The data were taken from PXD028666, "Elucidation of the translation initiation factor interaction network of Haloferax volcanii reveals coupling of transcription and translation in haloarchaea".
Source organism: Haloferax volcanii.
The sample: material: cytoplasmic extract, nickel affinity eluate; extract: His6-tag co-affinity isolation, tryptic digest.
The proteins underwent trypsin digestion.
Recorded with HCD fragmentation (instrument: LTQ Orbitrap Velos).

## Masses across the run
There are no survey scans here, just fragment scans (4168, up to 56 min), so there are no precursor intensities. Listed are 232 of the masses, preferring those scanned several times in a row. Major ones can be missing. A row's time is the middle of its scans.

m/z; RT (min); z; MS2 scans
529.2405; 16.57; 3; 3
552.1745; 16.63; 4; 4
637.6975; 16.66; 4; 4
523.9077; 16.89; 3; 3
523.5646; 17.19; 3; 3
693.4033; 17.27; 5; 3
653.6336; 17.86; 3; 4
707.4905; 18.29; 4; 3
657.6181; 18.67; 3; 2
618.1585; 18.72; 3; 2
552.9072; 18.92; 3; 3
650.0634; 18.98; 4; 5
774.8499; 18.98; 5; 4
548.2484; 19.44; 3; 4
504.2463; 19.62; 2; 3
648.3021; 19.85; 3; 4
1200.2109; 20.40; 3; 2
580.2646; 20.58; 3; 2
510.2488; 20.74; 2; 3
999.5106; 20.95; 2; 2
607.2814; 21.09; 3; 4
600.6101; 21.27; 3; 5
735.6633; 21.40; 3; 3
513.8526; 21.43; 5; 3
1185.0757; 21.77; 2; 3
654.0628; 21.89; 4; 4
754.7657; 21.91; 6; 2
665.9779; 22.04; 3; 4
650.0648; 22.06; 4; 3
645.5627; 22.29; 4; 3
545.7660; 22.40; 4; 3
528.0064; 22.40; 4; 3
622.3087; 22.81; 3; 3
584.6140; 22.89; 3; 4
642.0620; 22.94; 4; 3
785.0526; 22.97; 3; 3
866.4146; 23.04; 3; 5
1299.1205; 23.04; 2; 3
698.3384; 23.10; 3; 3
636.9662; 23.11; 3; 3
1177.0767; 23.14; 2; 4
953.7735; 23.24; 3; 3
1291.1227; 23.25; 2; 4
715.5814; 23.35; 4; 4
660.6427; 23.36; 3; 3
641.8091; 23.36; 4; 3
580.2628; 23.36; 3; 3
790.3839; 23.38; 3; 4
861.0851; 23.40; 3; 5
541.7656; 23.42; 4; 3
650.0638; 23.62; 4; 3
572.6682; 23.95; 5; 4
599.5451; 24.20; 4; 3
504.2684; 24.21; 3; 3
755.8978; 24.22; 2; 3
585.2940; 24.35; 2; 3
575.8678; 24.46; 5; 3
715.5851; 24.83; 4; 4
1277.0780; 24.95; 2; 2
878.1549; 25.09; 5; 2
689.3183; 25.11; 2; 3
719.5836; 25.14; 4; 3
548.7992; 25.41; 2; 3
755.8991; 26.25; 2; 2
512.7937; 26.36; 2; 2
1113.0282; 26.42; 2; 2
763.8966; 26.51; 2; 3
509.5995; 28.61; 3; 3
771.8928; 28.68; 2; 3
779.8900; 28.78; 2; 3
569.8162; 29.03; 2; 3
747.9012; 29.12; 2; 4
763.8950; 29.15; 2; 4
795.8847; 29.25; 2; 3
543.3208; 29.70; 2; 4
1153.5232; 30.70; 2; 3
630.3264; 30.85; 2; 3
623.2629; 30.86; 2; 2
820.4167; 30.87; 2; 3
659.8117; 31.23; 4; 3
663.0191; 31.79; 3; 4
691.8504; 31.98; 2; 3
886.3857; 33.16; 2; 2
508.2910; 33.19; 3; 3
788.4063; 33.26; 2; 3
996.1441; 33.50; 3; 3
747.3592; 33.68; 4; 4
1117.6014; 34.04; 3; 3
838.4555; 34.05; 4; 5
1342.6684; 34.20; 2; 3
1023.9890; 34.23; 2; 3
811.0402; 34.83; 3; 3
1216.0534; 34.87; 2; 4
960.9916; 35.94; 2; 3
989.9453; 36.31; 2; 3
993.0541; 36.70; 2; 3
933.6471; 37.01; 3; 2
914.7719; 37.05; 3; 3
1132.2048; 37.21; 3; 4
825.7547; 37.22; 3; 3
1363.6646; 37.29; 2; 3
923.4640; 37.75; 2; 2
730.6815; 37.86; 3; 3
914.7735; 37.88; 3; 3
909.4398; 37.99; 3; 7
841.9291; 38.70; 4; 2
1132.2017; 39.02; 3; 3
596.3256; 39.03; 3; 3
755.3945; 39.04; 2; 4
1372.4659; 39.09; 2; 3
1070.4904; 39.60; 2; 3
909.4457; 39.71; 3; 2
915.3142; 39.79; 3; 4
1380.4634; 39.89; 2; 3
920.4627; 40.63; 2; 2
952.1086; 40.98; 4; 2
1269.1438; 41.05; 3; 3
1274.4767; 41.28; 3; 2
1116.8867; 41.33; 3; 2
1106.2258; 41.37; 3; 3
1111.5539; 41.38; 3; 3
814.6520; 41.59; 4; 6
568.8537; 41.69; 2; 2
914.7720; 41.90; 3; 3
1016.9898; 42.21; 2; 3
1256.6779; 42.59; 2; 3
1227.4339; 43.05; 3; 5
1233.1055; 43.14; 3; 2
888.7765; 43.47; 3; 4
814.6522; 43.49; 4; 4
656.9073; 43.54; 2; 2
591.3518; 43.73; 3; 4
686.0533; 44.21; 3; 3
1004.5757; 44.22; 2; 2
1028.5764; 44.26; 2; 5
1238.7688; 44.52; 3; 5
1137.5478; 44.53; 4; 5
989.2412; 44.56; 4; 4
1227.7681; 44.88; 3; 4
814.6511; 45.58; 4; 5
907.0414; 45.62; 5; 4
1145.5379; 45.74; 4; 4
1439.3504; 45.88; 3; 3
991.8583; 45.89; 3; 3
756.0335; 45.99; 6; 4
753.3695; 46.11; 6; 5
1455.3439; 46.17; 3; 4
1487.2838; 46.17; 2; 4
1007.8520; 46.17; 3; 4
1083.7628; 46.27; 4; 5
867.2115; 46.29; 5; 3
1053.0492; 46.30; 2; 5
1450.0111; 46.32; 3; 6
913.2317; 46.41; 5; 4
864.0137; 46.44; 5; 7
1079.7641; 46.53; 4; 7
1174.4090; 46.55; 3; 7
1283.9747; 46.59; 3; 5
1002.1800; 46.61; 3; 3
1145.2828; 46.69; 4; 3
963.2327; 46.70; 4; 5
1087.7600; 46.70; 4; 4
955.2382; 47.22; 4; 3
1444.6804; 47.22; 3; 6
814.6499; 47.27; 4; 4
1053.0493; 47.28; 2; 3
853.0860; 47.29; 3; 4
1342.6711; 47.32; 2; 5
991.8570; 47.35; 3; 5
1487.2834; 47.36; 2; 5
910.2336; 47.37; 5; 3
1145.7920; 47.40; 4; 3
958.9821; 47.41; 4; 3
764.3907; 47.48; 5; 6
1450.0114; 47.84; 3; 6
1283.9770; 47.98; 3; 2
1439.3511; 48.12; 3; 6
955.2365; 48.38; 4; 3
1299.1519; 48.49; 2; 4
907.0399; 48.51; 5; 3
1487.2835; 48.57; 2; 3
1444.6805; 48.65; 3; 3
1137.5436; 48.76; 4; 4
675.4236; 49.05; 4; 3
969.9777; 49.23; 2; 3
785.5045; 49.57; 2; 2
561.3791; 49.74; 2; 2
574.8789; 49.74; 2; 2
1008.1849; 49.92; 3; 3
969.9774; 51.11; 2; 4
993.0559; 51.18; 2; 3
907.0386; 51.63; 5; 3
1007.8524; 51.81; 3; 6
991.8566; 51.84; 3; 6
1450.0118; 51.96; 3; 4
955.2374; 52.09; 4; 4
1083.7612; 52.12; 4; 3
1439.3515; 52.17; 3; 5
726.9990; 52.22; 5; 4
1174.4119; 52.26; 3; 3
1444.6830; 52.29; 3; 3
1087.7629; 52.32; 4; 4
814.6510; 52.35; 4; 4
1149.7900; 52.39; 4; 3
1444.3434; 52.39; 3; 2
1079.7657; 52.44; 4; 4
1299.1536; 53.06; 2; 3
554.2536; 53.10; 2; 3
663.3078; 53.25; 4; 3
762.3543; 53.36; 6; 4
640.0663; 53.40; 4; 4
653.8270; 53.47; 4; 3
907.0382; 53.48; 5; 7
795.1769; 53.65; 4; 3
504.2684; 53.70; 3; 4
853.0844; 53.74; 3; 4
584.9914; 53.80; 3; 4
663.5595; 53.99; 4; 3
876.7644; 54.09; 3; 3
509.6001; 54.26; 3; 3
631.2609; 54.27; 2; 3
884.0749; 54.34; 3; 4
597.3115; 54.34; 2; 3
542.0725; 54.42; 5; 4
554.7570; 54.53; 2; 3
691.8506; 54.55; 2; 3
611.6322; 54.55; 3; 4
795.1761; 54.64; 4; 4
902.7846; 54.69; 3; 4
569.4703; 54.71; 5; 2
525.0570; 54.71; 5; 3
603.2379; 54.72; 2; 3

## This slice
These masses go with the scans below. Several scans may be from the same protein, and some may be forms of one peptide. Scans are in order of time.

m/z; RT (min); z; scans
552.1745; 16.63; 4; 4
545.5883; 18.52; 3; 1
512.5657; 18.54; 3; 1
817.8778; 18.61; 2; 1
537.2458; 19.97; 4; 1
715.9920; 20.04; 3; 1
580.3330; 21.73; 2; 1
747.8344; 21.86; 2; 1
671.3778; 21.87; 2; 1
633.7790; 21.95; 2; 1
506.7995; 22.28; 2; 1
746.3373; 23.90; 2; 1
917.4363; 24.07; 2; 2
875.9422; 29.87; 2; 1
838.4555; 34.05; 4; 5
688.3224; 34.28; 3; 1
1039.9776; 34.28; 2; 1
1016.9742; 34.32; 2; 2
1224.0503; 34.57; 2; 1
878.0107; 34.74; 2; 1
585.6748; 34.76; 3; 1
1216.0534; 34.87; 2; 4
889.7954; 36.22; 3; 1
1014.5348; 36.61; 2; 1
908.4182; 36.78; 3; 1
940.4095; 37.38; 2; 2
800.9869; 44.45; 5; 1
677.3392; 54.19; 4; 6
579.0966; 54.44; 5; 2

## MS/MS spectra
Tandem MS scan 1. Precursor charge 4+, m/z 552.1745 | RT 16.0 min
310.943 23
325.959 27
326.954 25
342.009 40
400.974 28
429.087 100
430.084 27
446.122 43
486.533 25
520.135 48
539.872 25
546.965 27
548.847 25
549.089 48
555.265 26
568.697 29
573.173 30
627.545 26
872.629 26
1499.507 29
Peaks accounted for: none
Peptide call: none found

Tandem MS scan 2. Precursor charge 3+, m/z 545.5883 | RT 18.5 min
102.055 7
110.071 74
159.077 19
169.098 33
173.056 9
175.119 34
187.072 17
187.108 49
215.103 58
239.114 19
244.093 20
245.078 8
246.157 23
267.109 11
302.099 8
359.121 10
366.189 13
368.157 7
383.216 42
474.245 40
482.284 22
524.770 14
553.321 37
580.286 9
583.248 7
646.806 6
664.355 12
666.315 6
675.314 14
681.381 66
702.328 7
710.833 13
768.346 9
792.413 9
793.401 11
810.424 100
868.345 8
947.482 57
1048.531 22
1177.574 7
Peaks accounted for: y1 +R = 175.119, y2 +A = 246.157, y3 +H = 383.216, y4 +V = 482.284, y5 +A = 553.321, y6 +Q = 681.381, y7 +E = 810.424, y8 +H = 947.482, y8++ = 474.245, y9 +T = 1048.531, y9++ = 524.770, y10 +E = 1177.574, y11++ +D = 646.806, y12++ +G = 675.314, y13++ +A = 710.833, y14++ +D = 768.346, b2 +VD = 215.103, y3-NH3 = 366.189, y6-NH3 = 664.355, y7-H2O = 792.413, y7-NH3 = 793.401, y10-H2O++ = 580.286, y12-H2O++ = 666.315, a2 = 187.108, internal DA-CO = 159.077, internal GD = 173.056, internal DA = 187.072, internal TH = 239.114, internal DAG = 244.093, internal DE = 245.078, internal HE = 267.109, internal GDE = 302.099, internal DAGD = 359.121, internal ETH = 368.157, E immonium = 102.055, H immonium = 110.071
Peptide call: VDAGDETHEQAVHAR
Reliability: 99%
From: DUF371 domain-containing protein (FQA18_15195, A0A6C0UPR4)

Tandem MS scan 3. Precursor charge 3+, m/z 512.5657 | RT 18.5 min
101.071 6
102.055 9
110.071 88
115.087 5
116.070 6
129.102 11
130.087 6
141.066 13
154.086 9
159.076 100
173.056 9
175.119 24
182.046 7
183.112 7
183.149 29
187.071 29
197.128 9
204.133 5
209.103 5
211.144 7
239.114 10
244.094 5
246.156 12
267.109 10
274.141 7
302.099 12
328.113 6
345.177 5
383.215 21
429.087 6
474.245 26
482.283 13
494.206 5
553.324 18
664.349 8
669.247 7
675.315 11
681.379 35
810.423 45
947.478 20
Relative to scan 2, the neutral mass is about 99.07 Da lighter. Recurring here: scan 2's y3, y4, y5, y6, y7, y8, y8++ and y12++.
Peaks accounted for: y1 +R = 175.119, y2 +A = 246.156, y3 +H = 383.215, y4 +V = 482.283, y5 +A = 553.324, y6 +Q = 681.379, y7 +E = 810.423, y8 +H = 947.478, y8++ = 474.245, y12++ = 675.315, b2 +DA = 187.071, b3 +G = 244.094, y6-NH3 = 664.349, a2 = 159.076, internal GD = 173.056, internal HA = 209.103, internal TH = 239.114, internal HE = 267.109, internal GDE = 302.099, Q immonium = 101.071, E immonium = 102.055, H immonium = 110.071
Peptide call: DAGDETHEQAVHAR
Reliability: 99%
From: DUF371 domain-containing protein (FQA18_15195, A0A6C0UPR4)

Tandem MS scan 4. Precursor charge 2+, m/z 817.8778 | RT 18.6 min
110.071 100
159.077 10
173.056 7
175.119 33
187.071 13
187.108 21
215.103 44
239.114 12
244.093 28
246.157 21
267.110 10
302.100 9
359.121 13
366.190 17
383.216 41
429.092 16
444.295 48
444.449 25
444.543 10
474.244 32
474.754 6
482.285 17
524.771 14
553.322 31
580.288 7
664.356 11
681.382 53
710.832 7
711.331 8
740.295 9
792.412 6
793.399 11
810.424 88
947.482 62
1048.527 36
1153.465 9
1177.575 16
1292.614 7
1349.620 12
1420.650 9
Same neutral mass as scan 2, at another charge and at about the same time. Recurring here: that scan's y6, y7, y8, y8++, y9, y9++, y10 and y13++.
Peaks accounted for: y1 +R = 175.119, y2 +A = 246.157, y3 +H = 383.216, y4 +V = 482.285, y5 +A = 553.322, y6 +Q = 681.382, y7 +E = 810.424, y8 +H = 947.482, y8++ = 474.244, y9 +T = 1048.527, y9++ = 524.771, y10 +E = 1177.575, y12 +GD = 1349.620, y13 +A = 1420.650, y13++ = 710.832, b2 +VD = 215.103, y3-NH3 = 366.190, y6-NH3 = 664.356, y7-H2O = 792.412, y7-NH3 = 793.399, y10-H2O++ = 580.288, a2 = 187.108, internal DA-CO = 159.077, internal GD = 173.056, internal DA = 187.071, internal TH = 239.114, internal DAG = 244.093, internal HE = 267.110, internal GDE = 302.100, internal DAGD = 359.121, H immonium = 110.071, y13++ 13C = 711.331
Peptide call: VDAGDETHEQAVHAR
Reliability: 99%
From: DUF371 domain-containing protein (FQA18_15195, A0A6C0UPR4)

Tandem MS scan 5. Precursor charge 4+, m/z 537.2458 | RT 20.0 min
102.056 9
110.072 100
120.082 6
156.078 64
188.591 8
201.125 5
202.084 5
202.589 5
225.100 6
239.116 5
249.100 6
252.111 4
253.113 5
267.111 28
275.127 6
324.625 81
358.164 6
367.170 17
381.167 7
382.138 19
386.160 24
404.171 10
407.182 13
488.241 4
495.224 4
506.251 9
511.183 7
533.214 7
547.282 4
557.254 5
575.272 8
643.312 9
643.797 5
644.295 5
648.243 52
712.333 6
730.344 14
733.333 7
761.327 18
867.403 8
Peaks accounted for: y1 +H = 156.078, y4 +GGH = 407.182, y5 +V = 506.251, y6 +H = 643.312, y7 +S = 730.344, y8 +H = 867.403, y12++ = 643.797, b2 +HE = 267.111, b3 +H = 404.171, b3++ = 202.589, b4 +E = 533.214, b5 +D = 648.243, b5++ = 324.625, b6 +I = 761.327, b6++ = 381.167, y2-H2O = 275.127, y7-H2O = 712.333, b2-H2O = 249.100, b3-H2O = 386.160, a2 = 239.116, a6 = 733.333, internal SN = 202.084, internal HS = 225.100, internal GGH = 252.111, internal EDI = 358.164, internal HED = 382.138, internal HEDI = 495.224, internal EHED = 511.183, E immonium = 102.056, H immonium = 110.072, F immonium = 120.082, y12++ 13C = 644.295
Peptide call: HEHEDIVASNFHSHVGGHH
Reliability: 99%
From: Putative nickel-responsive regulator (nikR, A0A558G1C1)

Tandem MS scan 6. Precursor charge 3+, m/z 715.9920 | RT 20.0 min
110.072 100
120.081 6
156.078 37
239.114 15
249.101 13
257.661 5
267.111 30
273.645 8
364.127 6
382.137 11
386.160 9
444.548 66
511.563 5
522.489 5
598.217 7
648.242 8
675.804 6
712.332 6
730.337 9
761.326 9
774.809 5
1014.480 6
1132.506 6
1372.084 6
Same neutral mass as scan 5, in a different charge state and at about the same time. Recurring here: that scan's b2, b5, b6, y1 and y7.
Peaks accounted for: y1 +H = 156.078, y7 = 730.337, y9 +FH = 1014.480, b2 +HE = 267.111, b5 +HED = 648.242, b6 +I = 761.326, b10 = 1132.506, y7-H2O = 712.332, b2-H2O = 249.101, b3-H2O = 386.160, a2 = 239.114, internal HED-H2O = 364.127, internal HED = 382.137, H immonium = 110.072, F immonium = 120.081
Peptide call: HEHEDIVASNFHSHVGGHH
Reliability: 90%
From: Putative nickel-responsive regulator (nikR, A0A558G1C1)

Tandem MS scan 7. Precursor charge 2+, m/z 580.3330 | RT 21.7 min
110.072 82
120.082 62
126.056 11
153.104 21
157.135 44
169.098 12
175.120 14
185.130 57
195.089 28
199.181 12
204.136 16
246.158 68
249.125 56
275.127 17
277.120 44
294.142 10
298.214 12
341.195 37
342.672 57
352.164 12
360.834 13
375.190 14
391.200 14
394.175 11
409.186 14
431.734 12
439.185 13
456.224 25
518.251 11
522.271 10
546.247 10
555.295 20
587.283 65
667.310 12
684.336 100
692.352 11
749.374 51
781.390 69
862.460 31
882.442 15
Peaks accounted for: y2 +GK = 204.136, y3 +H = 341.195, y4 +D = 456.224, y5 +V = 555.295, y6 +H = 692.352, y7 +G = 749.374, y7++ = 375.190, y8 +I = 862.460, y8++ = 431.734, b2 +LA = 185.130, b3 +I = 298.214, a2 = 157.135, internal HVD = 352.164, internal GHVD = 409.186, H immonium = 110.072
Peptide call: LAIIGHVDHGK
Reliability: 99%
From: Elongation factor 1-alpha (tuf, A0A6C0USX6)

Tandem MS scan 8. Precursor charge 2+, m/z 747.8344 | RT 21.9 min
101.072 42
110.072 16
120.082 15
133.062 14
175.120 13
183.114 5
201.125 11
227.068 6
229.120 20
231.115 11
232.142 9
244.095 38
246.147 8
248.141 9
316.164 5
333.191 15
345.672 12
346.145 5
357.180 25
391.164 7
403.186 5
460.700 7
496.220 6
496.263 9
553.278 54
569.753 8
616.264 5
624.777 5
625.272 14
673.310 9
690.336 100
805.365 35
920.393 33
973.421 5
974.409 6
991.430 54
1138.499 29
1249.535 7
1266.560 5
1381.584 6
Peaks accounted for: y1 +R = 175.120, y2 +G = 232.142, y3 +T = 333.191, y5 +GY = 553.278, y6 +H = 690.336, y6++ = 345.672, y7 +D = 805.365, y7++ = 403.186, y8 +D = 920.393, y8++ = 460.700, y9 +A = 991.430, y9++ = 496.220, y10 +F = 1138.499, y10++ = 569.753, y11 +Q = 1266.560, y12 +D = 1381.584, b2 +ID = 229.120, b3 +Q = 357.180, y3-NH3 = 316.164, y6-NH3 = 673.310, y9-H2O = 973.421, y9-NH3 = 974.409, y11-NH3 = 1249.535, y11-H2O++ = 624.777, y11-NH3++ = 625.272, a2 = 201.125, internal DQ = 244.095, internal DQF = 391.164, Q immonium = 101.072, H immonium = 110.072, F immonium = 120.082
Peptide call: IDQFADDHGYTGR
Reliability: 99%
From: Putative nickel-responsive regulator (nikR, A0A558G1C1)

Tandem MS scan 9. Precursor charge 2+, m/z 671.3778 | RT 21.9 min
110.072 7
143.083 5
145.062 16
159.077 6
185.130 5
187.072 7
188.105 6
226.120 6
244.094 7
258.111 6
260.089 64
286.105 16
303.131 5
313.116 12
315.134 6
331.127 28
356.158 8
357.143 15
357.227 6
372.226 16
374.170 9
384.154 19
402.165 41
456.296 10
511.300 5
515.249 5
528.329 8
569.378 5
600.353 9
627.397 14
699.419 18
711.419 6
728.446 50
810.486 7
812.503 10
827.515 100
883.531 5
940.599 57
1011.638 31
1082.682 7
Peaks accounted for: y3 +PQK = 372.226, y4 +R = 528.329, y5 +V = 627.397, y6 +T = 728.446, y7 +V = 827.515, y8 +I = 940.599, y9 +A = 1011.638, y10 +A = 1082.682, b2 +SG = 145.062, b3 +D = 260.089, b4 +A = 331.127, b5 +A = 402.165, b6 +I = 515.249, y4-NH3 = 511.300, y6-NH3 = 711.419, y7-NH3 = 810.486, b4-H2O = 313.116, b5-H2O = 384.154, a4 = 303.131, a5 = 374.170, internal AA = 143.083, internal DA-CO = 159.077, internal AI = 185.130, internal DA = 187.072, internal PQ = 226.120, internal GDA = 244.094, internal DAA = 258.111, internal GDAA = 315.134, internal TVR = 357.227, internal VTVR = 456.296
Peptide call: SGDAAIVTVRPQK
Reliability: 99%
From: Elongation factor 1-alpha (tuf, A0A6C0USX6)

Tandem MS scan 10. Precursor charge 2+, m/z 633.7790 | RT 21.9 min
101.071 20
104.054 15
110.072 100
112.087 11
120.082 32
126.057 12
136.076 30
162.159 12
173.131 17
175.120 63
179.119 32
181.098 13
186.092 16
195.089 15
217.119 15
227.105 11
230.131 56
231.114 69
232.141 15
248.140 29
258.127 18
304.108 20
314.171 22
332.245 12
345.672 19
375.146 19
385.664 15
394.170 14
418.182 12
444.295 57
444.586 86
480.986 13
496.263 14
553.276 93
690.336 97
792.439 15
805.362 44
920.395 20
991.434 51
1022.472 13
Compared with scan 8, this peptide measures about 228.11 Da lighter. Shared peaks include that scan's y1, y2, y5, y6, y6++, y7, y8 and y9.
Peaks accounted for: y1 +R = 175.120, y2 +G = 232.141, y5 +GYT = 553.276, y6 +H = 690.336, y6++ = 345.672, y7 +D = 805.362, y8 +D = 920.395, y9 +A = 991.434, b2-H2O = 258.127, a1 = 101.071, a2 = 248.140, internal HG = 195.089, H immonium = 110.072, R-NH3 immonium = 112.087, F immonium = 120.082, Y immonium = 136.076
Peptide call: QFADDHGYTGR
Reliability: 99%
From: Putative nickel-responsive regulator (nikR, A0A558G1C1)

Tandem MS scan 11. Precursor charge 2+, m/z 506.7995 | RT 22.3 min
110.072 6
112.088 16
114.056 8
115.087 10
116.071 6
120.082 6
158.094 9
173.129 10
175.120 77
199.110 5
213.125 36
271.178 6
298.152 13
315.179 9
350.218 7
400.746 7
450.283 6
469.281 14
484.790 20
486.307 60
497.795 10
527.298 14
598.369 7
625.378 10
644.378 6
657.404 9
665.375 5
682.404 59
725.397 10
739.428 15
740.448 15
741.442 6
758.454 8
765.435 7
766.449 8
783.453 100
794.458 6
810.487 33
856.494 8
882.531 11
Peaks accounted for: y1 +R = 175.120, y4 +PTL = 486.307, y6++ +GR = 350.218, y7++ +T = 400.746, y8++ +V = 450.283, b1 +(+42.01)-A = 114.056, b2 +V = 213.125, b5 +TGR = 527.298, b7 +PT = 725.397, y1-NH3 = 158.094, y2-NH3 = 271.178, y4-NH3 = 469.281, y5-NH3 = 625.378, y6-NH3 = 682.404, y7-NH3 = 783.453, y8-NH3 = 882.531, p-H2O++ = 497.795, internal PT = 199.110, internal TGR = 315.179, R-NH3 immonium = 112.088
Peptide call: (+42.01)-AVTGRPTLR
Reliability: 99%
From: Ribonuclease H (JK351_13445, A0A8T5C213)

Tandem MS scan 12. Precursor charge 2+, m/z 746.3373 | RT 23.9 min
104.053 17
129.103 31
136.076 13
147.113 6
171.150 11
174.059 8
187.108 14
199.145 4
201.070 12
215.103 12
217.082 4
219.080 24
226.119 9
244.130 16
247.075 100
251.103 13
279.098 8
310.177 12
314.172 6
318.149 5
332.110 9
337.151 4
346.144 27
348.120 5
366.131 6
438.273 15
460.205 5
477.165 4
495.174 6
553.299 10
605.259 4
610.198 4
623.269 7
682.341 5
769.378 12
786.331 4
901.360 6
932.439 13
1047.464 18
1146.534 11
Peaks accounted for: y1 +K = 147.113, y2 +Y = 310.177, y3 +K = 438.273, y4 +D = 553.299, y5 +E = 682.341, y6 +S = 769.378, y7 +Y = 932.439, y8 +D = 1047.464, y9 +V = 1146.534, b2 +MD = 247.075, b3 +V = 346.144, y1-H2O = 129.103, a2 = 219.080, a3 = 318.149, internal VV-CO = 171.150, internal DV-CO = 187.108, internal VV = 199.145, internal DV = 215.103, internal SE = 217.082, internal DK = 244.130, internal YS = 251.103, internal DY = 279.098, internal DVV = 314.172, internal SED = 332.110, internal DYS-H2O = 348.120, internal DYS = 366.131, internal SEDK = 460.205, internal DYSE = 495.174, M immonium = 104.053, Y immonium = 136.076
Peptide call: MDVVDYSEDKYK
Reliability: 99%
From: Elongation factor 1-alpha (tuf, A0A6C0USX6)

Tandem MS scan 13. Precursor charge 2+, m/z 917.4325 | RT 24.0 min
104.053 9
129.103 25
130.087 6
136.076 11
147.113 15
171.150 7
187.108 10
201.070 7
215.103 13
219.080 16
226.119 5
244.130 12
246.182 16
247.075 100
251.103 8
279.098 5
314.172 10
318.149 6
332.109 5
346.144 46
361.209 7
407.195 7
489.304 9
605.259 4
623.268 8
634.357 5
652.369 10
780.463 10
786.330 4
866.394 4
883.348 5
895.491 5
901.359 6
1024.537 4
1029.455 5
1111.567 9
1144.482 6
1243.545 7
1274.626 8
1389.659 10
Relative to scan 12, this peptide measures about 342.19 Da heavier. Recurring here: that scan's b2, b3 and y1. Moved by the same mass: scan 12's y2 to 652.369 (y5 here), y3 to 780.463 (y6 here), y4 to 895.491 (y7 here), y5 to 1024.537 (y8 here), y6 to 1111.567 (y9 here).
Peaks accounted for: y1 +K = 147.113, y2 +V = 246.182, y3 +D = 361.209, y4 +K = 489.304, y5 +Y = 652.369, y6 +K = 780.463, y7 +D = 895.491, y8 +E = 1024.537, y9 +S = 1111.567, y10 +Y = 1274.626, y11 +D = 1389.659, b2 +MD = 247.075, b3 +V = 346.144, y1-H2O = 129.103, y1-NH3 = 130.087, y5-H2O = 634.357, b13-NH3++ = 786.330, a2 = 219.080, a3 = 318.149, internal DV-CO = 187.108, internal DV = 215.103, internal DK = 244.130, internal YS = 251.103, internal DY = 279.098, internal DVV = 314.172, internal SED = 332.109, internal DKY = 407.195, M immonium = 104.053, Y immonium = 136.076
Peptide call: MDVVDYSEDKYKDVK
Reliability: 99%
From: Elongation factor 1-alpha (tuf, A0A6C0USX6)

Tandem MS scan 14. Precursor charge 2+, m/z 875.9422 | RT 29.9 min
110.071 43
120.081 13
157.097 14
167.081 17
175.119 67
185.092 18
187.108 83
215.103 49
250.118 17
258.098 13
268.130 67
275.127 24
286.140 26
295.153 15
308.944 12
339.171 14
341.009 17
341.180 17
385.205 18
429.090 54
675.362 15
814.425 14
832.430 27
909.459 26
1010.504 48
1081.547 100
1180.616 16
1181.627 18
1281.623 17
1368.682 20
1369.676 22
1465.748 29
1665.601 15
Peaks accounted for: y1 +R = 175.119, y5 = 675.362, y7 +YA = 909.459, y8 +T = 1010.504, y9 +A = 1081.547, y10 +V = 1180.616, y12 +ST = 1368.682, y13 +P = 1465.748, b2 +DV = 215.103, b3 +A = 286.140, y2-NH3 = 295.153, b3-H2O = 268.130, a2 = 187.108, internal PS-CO = 157.097, internal PS-H2O = 167.081, internal PS = 185.092, H immonium = 110.071, y10 13C = 1181.627, y12 13C = 1369.676
Peptide call: DVAPSTVATYASYLHR
Reliability: 99%
From: Tyrosine-type recombinase/integrase (FQA18_14100, A0A558G8F3)

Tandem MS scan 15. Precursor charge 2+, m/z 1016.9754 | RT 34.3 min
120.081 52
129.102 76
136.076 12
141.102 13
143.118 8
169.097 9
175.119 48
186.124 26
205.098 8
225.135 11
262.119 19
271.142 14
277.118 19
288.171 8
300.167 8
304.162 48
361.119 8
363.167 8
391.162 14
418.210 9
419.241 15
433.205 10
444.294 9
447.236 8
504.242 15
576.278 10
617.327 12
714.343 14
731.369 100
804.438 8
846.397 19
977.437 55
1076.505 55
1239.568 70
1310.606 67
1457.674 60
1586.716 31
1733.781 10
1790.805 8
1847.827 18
Peaks accounted for: y1 +R = 175.119, y2 +E = 304.162, y3 +E = 433.205, y4 +A = 504.242, y5 +L = 617.327, y6 +N = 731.369, y7 +D = 846.397, y8 +M = 977.437, y9 +V = 1076.505, y10 +Y = 1239.568, y11 +A = 1310.606, y12 +F = 1457.674, y13 +E = 1586.716, y14 +F = 1733.781, y15 +G = 1790.805, y16 +G = 1847.827, b2 +GK = 186.124, b4 +GG = 300.167, b5 +F = 447.236, b6 +E = 576.278, y6-NH3 = 714.343, b2-NH3 = 169.097, b3-H2O = 225.135, a5 = 419.241, internal GF = 205.098, internal GGF = 262.119, internal FE = 277.118, internal MDN = 361.119, internal GGFE = 391.162, F immonium = 120.081, Y immonium = 136.076
Peptide call: GKGGFEFAYVMDNLAEER
Reliability: 99%
From: Elongation factor 1-alpha (tuf, A0A6C0USX6)

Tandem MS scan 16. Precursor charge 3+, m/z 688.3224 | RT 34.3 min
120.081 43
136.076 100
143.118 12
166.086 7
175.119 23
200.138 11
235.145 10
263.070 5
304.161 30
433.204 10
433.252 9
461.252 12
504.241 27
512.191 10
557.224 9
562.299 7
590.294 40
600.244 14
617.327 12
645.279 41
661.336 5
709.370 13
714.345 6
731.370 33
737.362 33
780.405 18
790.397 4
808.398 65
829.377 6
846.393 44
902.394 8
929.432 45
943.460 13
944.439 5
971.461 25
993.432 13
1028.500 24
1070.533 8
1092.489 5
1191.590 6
Peaks accounted for: y1 +R = 175.119, y2 +E = 304.161, y3 +E = 433.204, y4 +A = 504.241, y5 +L = 617.327, y6 +N = 731.370, y7 +D = 846.393, y6-NH3 = 714.345, F immonium = 120.081, Y immonium = 136.076
Peptide call: GKSGFEFAYVMDNLAEER
Reliability: 90%
From: a variant or close relative of Elongation factor 1-alpha (tuf, A0A6C0USX6)

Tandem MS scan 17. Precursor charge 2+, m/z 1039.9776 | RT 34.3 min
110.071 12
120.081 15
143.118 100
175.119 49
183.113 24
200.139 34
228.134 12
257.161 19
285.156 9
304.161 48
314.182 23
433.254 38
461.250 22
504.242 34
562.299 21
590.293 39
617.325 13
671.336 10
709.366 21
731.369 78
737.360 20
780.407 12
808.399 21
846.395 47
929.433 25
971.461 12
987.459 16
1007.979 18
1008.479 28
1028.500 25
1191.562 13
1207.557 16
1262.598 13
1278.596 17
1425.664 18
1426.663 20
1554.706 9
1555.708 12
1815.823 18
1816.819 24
Against scan 16, the neutral mass is about 16.00 Da heavier. Recurring here: that scan's y1, y2, y4, y5, y6 and y7.
Peaks accounted for: y1 +R = 175.119, y2 +E = 304.161, y4 +AE = 504.242, y5 +L = 617.325, y6 +N = 731.369, y7 +D = 846.395, b9 = 987.459, y8-CH4SO = 929.433, y9-CH4SO = 1028.500, y10-CH4SO = 1191.562, y11-CH4SO = 1262.598, p-CH4SO++ = 1007.979, F immonium = 120.081, p-CH4SO++ 13C = 1008.479
Peptide call: GKSGFEFAYVM(+15.99)DNLAEER
Reliability: 90%
From: a variant or close relative of Elongation factor 1-alpha (tuf, A0A6C0USX6)

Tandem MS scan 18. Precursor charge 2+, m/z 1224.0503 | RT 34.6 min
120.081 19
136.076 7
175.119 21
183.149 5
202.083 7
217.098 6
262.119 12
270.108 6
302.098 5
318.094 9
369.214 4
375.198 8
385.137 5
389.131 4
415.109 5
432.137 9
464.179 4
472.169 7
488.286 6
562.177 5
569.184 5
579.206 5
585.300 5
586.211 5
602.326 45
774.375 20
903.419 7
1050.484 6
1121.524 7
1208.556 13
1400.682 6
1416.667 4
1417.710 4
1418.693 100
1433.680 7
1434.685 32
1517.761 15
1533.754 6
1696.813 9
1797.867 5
Peaks accounted for: y1 +R = 175.119, y3 +AE = 375.198, y4 +I = 488.286, y5 +N = 602.326, y7 +GD = 774.375, y8 +E = 903.419, y9 +F = 1050.484, y10 +A = 1121.524, y11 +S = 1208.556, y13 +P(+15.99)I = 1434.685, y14 +V = 1533.754, y15 +Y = 1696.813, y16 +T = 1797.867, b2 +FN = 262.119, b4 +SD = 464.179, b5 +D = 579.206, y5-NH3 = 585.300, y13-H2O = 1416.667, b5-NH3 = 562.177, internal NS = 202.083, internal DDA = 302.098, internal SDD = 318.094, internal SDDA = 389.131, internal NSDD = 432.137, F immonium = 120.081, Y immonium = 136.076
Peptide call: FNSDDATYVP(+15.99)ISAFEGDNIAER
Reliability: 30%
Other contenders: none of these (confidence 70%)
From: Elongation factor 1-alpha (tuf, A0A6C0USX6), if the peptide is right

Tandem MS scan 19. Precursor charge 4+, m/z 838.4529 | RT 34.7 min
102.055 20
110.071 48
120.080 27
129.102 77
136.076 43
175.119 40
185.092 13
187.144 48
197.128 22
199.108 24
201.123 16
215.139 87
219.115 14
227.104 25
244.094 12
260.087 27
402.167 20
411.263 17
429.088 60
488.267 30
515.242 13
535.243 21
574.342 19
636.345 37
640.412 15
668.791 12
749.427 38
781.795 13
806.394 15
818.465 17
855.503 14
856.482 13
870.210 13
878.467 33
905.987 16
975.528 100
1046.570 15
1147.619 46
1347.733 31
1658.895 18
Against scan 9, this peptide measures about 2009.04 Da heavier. The peaks in common include that scan's b3, b5 and b6.
Peaks accounted for: y1 +R = 175.119, y6 = 636.345, y7 +L = 749.427, y8 +E = 878.467, y9 +P = 975.528, y9++ = 488.267, b3 +SGD = 260.087, b5 +AA = 402.167, b6 +I = 515.242, internal GDA = 244.094, E immonium = 102.055, F immonium = 120.080
Peptide call: SGDAAIVTVRPQKPLSIEPSSEIPELGSFAVR
Reliability: 90%
From: Elongation factor 1-alpha (tuf, A0A6C0USX6)

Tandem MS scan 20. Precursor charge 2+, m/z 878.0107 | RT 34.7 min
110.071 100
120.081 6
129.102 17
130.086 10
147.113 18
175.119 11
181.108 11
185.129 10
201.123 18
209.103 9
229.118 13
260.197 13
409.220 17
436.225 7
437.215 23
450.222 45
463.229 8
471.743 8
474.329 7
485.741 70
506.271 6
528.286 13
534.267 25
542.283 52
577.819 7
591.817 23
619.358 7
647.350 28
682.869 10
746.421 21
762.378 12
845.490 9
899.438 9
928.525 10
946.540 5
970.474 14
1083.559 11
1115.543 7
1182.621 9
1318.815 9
Peaks accounted for: y1 +K = 147.113, y2 +L = 260.197, y4 +TL = 474.329, y12 = 1318.815, b2 +DI = 229.118, b4 +AH = 437.215, b5 +P = 534.267, b6 +L = 647.350, b7 +D = 762.378, b8 +H = 899.438, b8++ = 450.222, b9 +A = 970.474, b9++ = 485.741, b10 +L = 1083.559, b10++ = 542.283, b11 +V = 1182.621, b11++ = 591.817, y1-H2O = 129.102, y1-NH3 = 130.086, b13-H2O++ = 682.869, a2 = 201.123, a4 = 409.220, a5 = 506.271, a6 = 619.358, internal AH-CO = 181.108, internal IA = 185.129, internal AH = 209.103, internal HPLD = 463.229, H immonium = 110.071
Peptide call: DIAHPLDHALVVTLLK
Reliability: 99%
From: Tyrosine-type recombinase/integrase (FQA18_14100, A0A558G8F3)

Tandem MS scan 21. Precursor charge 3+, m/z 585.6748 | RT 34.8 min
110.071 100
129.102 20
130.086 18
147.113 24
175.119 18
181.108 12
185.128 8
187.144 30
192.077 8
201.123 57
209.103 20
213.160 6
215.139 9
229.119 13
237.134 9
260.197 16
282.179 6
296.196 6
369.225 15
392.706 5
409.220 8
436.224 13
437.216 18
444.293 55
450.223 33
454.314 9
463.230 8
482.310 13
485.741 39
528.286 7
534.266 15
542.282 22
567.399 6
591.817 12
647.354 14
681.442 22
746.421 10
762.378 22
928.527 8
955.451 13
The same neutral mass as scan 20, in a different charge state and at about the same time. Shared peaks include scan 20's b6, b7, b8++, b9++, b10++, b11++, y1 and y2.
Peaks accounted for: y1 +K = 147.113, y2 +L = 260.197, y3++ +L = 187.144, b2 +DI = 229.119, b4 +AH = 437.216, b5 +P = 534.266, b6 +L = 647.354, b7 +D = 762.378, b8++ +H = 450.223, b9++ +A = 485.741, b10++ +L = 542.282, b11++ +V = 591.817, y1-H2O = 129.102, y1-NH3 = 130.086, a2 = 201.123, a4 = 409.220, internal AH-CO = 181.108, internal IA = 185.128, internal AH = 209.103, internal LV = 213.160, internal TL = 215.139, internal HPLD = 463.230, H immonium = 110.071
Peptide call: DIAHPLDHALVVTLLK
Reliability: 99%
From: Tyrosine-type recombinase/integrase (FQA18_14100, A0A558G8F3)

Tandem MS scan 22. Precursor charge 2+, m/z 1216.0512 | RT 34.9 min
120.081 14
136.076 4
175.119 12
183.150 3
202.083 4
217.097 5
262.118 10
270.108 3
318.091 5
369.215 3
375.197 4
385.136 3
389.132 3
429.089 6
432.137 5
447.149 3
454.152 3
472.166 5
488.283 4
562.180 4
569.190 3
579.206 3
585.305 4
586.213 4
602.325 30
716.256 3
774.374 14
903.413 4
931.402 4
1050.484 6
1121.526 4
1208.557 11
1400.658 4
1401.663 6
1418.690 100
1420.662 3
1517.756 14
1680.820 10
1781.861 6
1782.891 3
Peaks accounted for: y1 +R = 175.119, y3 +AE = 375.197, y4 +I = 488.283, y5 +N = 602.325, y7 +GD = 774.374, y8 +E = 903.413, y9 +F = 1050.484, y10 +A = 1121.526, y11 +S = 1208.557, y13 +PI = 1418.690, y14 +V = 1517.756, y15 +Y = 1680.820, y16 +T = 1781.861, b2 +FN = 262.118, b5 +SDD = 579.206, y13-NH3 = 1401.663, b4-NH3 = 447.149, b5-NH3 = 562.180, internal NS = 202.083, internal SDD = 318.091, internal PISA = 369.215, internal SDDA = 389.132, internal NSDD = 432.137, F immonium = 120.081, Y immonium = 136.076
Peptide call: FNSDDATYVPISAFEGDNIAER
Reliability: 99%
From: Elongation factor 1-alpha (tuf, A0A6C0USX6)

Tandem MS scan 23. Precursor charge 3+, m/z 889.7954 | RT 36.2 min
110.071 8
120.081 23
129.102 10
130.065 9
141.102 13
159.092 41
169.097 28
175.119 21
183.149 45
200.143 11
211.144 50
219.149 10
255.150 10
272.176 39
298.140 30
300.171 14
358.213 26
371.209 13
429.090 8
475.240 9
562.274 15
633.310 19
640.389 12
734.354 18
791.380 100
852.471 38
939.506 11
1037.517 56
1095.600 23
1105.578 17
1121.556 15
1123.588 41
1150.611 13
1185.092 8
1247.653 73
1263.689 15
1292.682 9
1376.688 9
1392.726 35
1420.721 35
Peaks accounted for: y1 +R = 175.119, y4 +GWG = 475.240, y5 +S = 562.274, y6 +A = 633.310, y7 +T = 734.354, y8 +G = 791.380, y10 +FV = 1037.517, y11 +L = 1150.611, y12 +P = 1247.653, y13 +E = 1376.688, b2 +WL = 300.171, b3 +A = 371.209, b5 +IR = 640.389, b7 +PD = 852.471, b8 +S = 939.506, b10 +PS = 1123.588, b13 +PAE = 1420.721, b10-H2O = 1105.578, a2 = 272.176, a10 = 1095.600, a13 = 1392.726, internal PA-CO = 141.102, internal PA = 169.097, internal PL-CO = 183.149, internal PL = 211.144, internal PAE = 298.140, internal PLF = 358.213, F immonium = 120.081, W immonium = 159.092
Peptide call: WLAIRPDSPSPAEPLFVGTASGWGR
Reliability: 99%
From: Tyrosine-type recombinase/integrase (FQA18_14100, A0A558G8F3)

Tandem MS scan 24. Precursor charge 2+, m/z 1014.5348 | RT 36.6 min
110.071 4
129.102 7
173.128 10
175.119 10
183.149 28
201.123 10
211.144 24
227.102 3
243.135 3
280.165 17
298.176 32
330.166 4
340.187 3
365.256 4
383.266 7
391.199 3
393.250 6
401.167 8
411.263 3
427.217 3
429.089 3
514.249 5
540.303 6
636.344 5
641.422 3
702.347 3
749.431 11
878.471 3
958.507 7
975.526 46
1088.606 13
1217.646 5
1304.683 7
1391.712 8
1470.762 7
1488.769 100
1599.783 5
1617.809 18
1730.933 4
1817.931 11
Against scan 19, this peptide measures about 1322.73 Da lighter. Shared peaks include that scan's y1, y6, y7, y8 and y9.
Peaks accounted for: y1 +R = 175.119, y6 = 636.344, y7 +L = 749.431, y8 +E = 878.471, y9 +P = 975.526, y10 +I = 1088.606, y11 +E = 1217.646, y12 +S = 1304.683, y13 +S = 1391.712, y14 +P = 1488.769, y15 +E = 1617.809, y17 +SI = 1817.931, b2 +PL = 211.144, b3 +S = 298.176, b4 +I = 411.263, b5 +E = 540.303, y9-NH3 = 958.507, y14-H2O = 1470.762, b3-H2O = 280.165, b4-H2O = 393.250, a2 = 183.149, a4 = 383.266, internal LS-CO = 173.128, internal LS = 201.123, internal EP = 227.102, internal IE = 243.135, internal SIE = 330.166, internal IEP = 340.187, internal EPSS = 401.167, internal SIEP = 427.217, internal PSSEI = 514.249
Peptide call: PLSIEPSSEIPELGSFAVR
Reliability: 99%
From: Elongation factor 1-alpha (tuf, A0A6C0USX6)

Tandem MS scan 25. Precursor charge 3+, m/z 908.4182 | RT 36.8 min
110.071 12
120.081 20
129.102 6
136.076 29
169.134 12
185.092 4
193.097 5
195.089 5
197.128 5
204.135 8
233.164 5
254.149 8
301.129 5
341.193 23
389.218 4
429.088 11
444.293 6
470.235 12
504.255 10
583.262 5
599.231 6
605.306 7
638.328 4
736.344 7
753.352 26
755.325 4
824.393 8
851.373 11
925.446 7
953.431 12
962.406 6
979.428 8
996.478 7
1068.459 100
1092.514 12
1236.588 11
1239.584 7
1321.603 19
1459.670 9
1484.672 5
Peaks accounted for: y2 +GK = 204.135, y3 +H = 341.193, y4 +Y = 504.255, y5 +T = 605.306, y6 +M = 736.344, y7 +D = 851.373, y8 +Q = 979.428, y9 +L = 1092.514, y10 +F = 1239.584, y12 +GY = 1459.670, b2 +(+42.01)-AA = 185.092, b4 +ER = 470.235, b6 +PA = 638.328, b7 +D = 753.352, b8 +A = 824.393, b9 +E = 953.431, b10 +D = 1068.459, b11++ +P = 583.262, b13 +VG = 1321.603, b14 +Y = 1484.672, y1-H2O = 129.102, y8-NH3 = 962.406, internal PV-CO = 169.134, internal HG = 195.089, internal PV = 197.128, internal PVG = 254.149, internal YH = 301.129, internal FLQ = 389.218, internal PADAED = 599.231, H immonium = 110.071, F immonium = 120.081, Y immonium = 136.076
Peptide call: (+42.01)-AAERPADAEDPVGYFLQDMTYHGK
Reliability: 99%
From: Tyrosine-type recombinase/integrase (FQA18_14100, A0A558G8F3)

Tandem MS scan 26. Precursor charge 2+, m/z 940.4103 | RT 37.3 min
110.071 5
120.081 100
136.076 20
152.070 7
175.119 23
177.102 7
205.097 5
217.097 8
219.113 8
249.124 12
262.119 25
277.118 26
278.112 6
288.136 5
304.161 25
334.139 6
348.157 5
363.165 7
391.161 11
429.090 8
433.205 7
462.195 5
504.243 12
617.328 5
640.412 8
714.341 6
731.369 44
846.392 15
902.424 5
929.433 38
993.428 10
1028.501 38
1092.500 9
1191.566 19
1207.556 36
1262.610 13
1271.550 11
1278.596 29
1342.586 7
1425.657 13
Relative to scan 15, the neutral mass is about 153.13 Da lighter. The peaks in common include scan 15's y1, y2, y3, y4, y5, y6 and y7.
Peaks accounted for: y1 +R = 175.119, y2 +E = 304.161, y3 +E = 433.205, y4 +A = 504.243, y5 +L = 617.328, y6 +N = 731.369, y7 +D = 846.392, y10 +YVM(+31.99) = 1271.550, y11 +A = 1342.586, b3 +GGF = 262.119, b4 +E = 391.161, y6-NH3 = 714.341, a4 = 363.165, internal GF-CO = 177.102, internal GF = 205.097, internal FA = 219.113, internal FE-CO = 249.124, internal FE = 277.118, internal GFE = 334.139, internal EFA = 348.157, F immonium = 120.081, Y immonium = 136.076
Peptide call: GGFEFAYVM(+31.99)DNLAEER
Reliability: 85%
Other contenders: none of these (confidence 15%)
From: Elongation factor 1-alpha (tuf, A0A6C0USX6)

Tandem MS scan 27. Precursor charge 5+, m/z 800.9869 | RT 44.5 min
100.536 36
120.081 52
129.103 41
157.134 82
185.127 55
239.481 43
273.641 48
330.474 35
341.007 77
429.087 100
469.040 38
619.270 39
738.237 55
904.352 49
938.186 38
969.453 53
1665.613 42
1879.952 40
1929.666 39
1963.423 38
Peaks accounted for: none
Peptide call: unknown

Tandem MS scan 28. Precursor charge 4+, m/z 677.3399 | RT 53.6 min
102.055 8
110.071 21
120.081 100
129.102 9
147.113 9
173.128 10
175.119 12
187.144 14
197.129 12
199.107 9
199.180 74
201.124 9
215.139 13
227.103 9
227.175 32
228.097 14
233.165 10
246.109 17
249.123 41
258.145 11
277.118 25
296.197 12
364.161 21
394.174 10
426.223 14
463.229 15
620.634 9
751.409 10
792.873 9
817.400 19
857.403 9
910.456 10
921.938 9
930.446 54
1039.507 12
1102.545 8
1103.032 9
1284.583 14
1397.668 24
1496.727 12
Peaks accounted for: y1 +K = 147.113, y10 = 1284.583, y11 +I = 1397.668, y12 +V = 1496.727, y13++ +H = 817.400, y15++ +PE = 930.446, y15+++ = 620.634, b2 +LL = 227.175, y1-H2O = 129.102, y2-H2O = 258.145, y15-NH3++ = 921.938, a2 = 199.180, internal VP = 197.129, internal PE-CO = 199.107, internal PE = 227.103, internal TGS-H2O = 228.097, internal TGS = 246.109, internal FE-CO = 249.123, internal FE = 277.118, internal PEH = 364.161, internal VPEH = 463.229, E immonium = 102.055, H immonium = 110.071, F immonium = 120.081
Peptide call: LLFETGSVPEHVIEQHREEAEEK
Reliability: 90%
From: Elongation factor 1-alpha (tuf, A0A6C0USX6)

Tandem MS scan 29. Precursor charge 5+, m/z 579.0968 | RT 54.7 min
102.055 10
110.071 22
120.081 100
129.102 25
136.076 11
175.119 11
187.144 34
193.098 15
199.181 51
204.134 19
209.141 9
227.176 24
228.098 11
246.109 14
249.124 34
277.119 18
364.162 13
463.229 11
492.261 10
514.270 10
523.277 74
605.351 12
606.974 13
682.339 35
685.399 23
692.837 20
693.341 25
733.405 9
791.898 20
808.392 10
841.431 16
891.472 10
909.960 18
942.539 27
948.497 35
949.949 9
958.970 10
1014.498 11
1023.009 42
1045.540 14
Against scan 28, the neutral mass is about 185.12 Da heavier. Recurring here: scan 28's b2. Shifted by that mass, divided by the ion's charge: that scan's y13++ to 909.960 (y15++ here), y15++ to 1023.009 (y17++ here), y15+++ to 682.339 (y17+++ here).
Peaks accounted for: y2 +GK = 204.134, y13++ = 791.898, y14++ +V = 841.431, y15++ +H = 909.960, y15+++ = 606.974, y17++ +PE = 1023.009, y17+++ = 682.339, b2 +LL = 227.176, y1-H2O = 129.102, y17-NH3++ = 1014.498, a2 = 199.181, internal TGS-H2O = 228.098, internal TGS = 246.109, internal FE-CO = 249.124, internal FE = 277.119, internal PEH = 364.162, internal VPEH = 463.229, E immonium = 102.055, H immonium = 110.071, F immonium = 120.081
Peptide call: LLFETGSVPEHVIEQHREEAEEKGK
Reliability: 90%
From: Elongation factor 1-alpha (tuf, A0A6C0USX6)

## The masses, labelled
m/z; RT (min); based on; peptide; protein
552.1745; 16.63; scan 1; unknown; -
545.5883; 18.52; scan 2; VDAGDETHEQAVHAR; DUF371 domain-containing protein (A0A6C0UPR4)
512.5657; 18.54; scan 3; DAGDETHEQAVHAR; DUF371 domain-containing protein (A0A6C0UPR4)
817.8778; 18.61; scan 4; VDAGDETHEQAVHAR; DUF371 domain-containing protein (A0A6C0UPR4)
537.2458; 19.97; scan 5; HEHEDIVASNFHSHVGGHH; nikR
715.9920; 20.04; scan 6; HEHEDIVASNFHSHVGGHH; nikR
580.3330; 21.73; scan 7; LAIIGHVDHGK; tuf
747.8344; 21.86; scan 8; IDQFADDHGYTGR; nikR
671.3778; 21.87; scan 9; SGDAAIVTVRPQK; tuf
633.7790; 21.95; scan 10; QFADDHGYTGR; nikR
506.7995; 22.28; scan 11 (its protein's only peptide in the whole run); (+42.01)-AVTGRPTLR; Ribonuclease H (A0A8T5C213) (rests on one peptide)
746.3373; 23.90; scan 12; MDVVDYSEDKYK; tuf
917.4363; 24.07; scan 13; MDVVDYSEDKYKDVK; tuf
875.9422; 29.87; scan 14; DVAPSTVATYASYLHR; Tyrosine-type recombinase/integrase (A0A558G8F3)
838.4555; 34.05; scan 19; SGDAAIVTVRPQKPLSIEPSSEIPELGSFAVR; tuf
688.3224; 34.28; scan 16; GKSGFEFAYVMDNLAEER; a variant or close relative of tuf
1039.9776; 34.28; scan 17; GKSGFEFAYVM(+15.99)DNLAEER; a variant or close relative of tuf
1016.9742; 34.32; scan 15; GKGGFEFAYVMDNLAEER; tuf
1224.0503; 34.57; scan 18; FNSDDATYVP(+15.99)ISAFEGDNIAER (only a guess); tuf, if the peptide is right
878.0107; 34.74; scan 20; DIAHPLDHALVVTLLK; Tyrosine-type recombinase/integrase (A0A558G8F3)
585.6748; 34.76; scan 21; DIAHPLDHALVVTLLK; Tyrosine-type recombinase/integrase (A0A558G8F3)
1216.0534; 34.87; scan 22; FNSDDATYVPISAFEGDNIAER; tuf
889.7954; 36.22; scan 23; WLAIRPDSPSPAEPLFVGTASGWGR; Tyrosine-type recombinase/integrase (A0A558G8F3)
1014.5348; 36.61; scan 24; PLSIEPSSEIPELGSFAVR; tuf
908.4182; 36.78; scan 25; (+42.01)-AAERPADAEDPVGYFLQDMTYHGK; Tyrosine-type recombinase/integrase (A0A558G8F3)
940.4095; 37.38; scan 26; GGFEFAYVM(+31.99)DNLAEER; tuf
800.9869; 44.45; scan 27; unknown; -
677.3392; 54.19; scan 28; LLFETGSVPEHVIEQHREEAEEK; tuf
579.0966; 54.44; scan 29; LLFETGSVPEHVIEQHREEAEEKGK; tuf

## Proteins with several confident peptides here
- Scans 2, 3 and 4: 2 peptides of DUF371 domain-containing protein (FQA18_15195, A0A6C0UPR4). These scans cover residues 69-83 of its 141 residues.
- Scans 5, 6, 8 and 10: 3 peptides of Putative nickel-responsive regulator (nikR, A0A558G1C1). These scans cover residues 16-28 and 77-95 of its 142 residues.
- Scans 7, 9, 12, 13, 15, 16, 17, 19, 22, 24, 26, 28 and 29: 12 peptides of Elongation factor 1-alpha (tuf, A0A6C0USX6) or of its close relatives. Scan 18 may belong here too.
- Scans 14, 20, 21, 23 and 25: 4 peptides of Tyrosine-type recombinase/integrase (FQA18_14100, A0A558G8F3). These scans cover residues 2-25, 77-92, 139-154 and 236-260 of its 349 residues.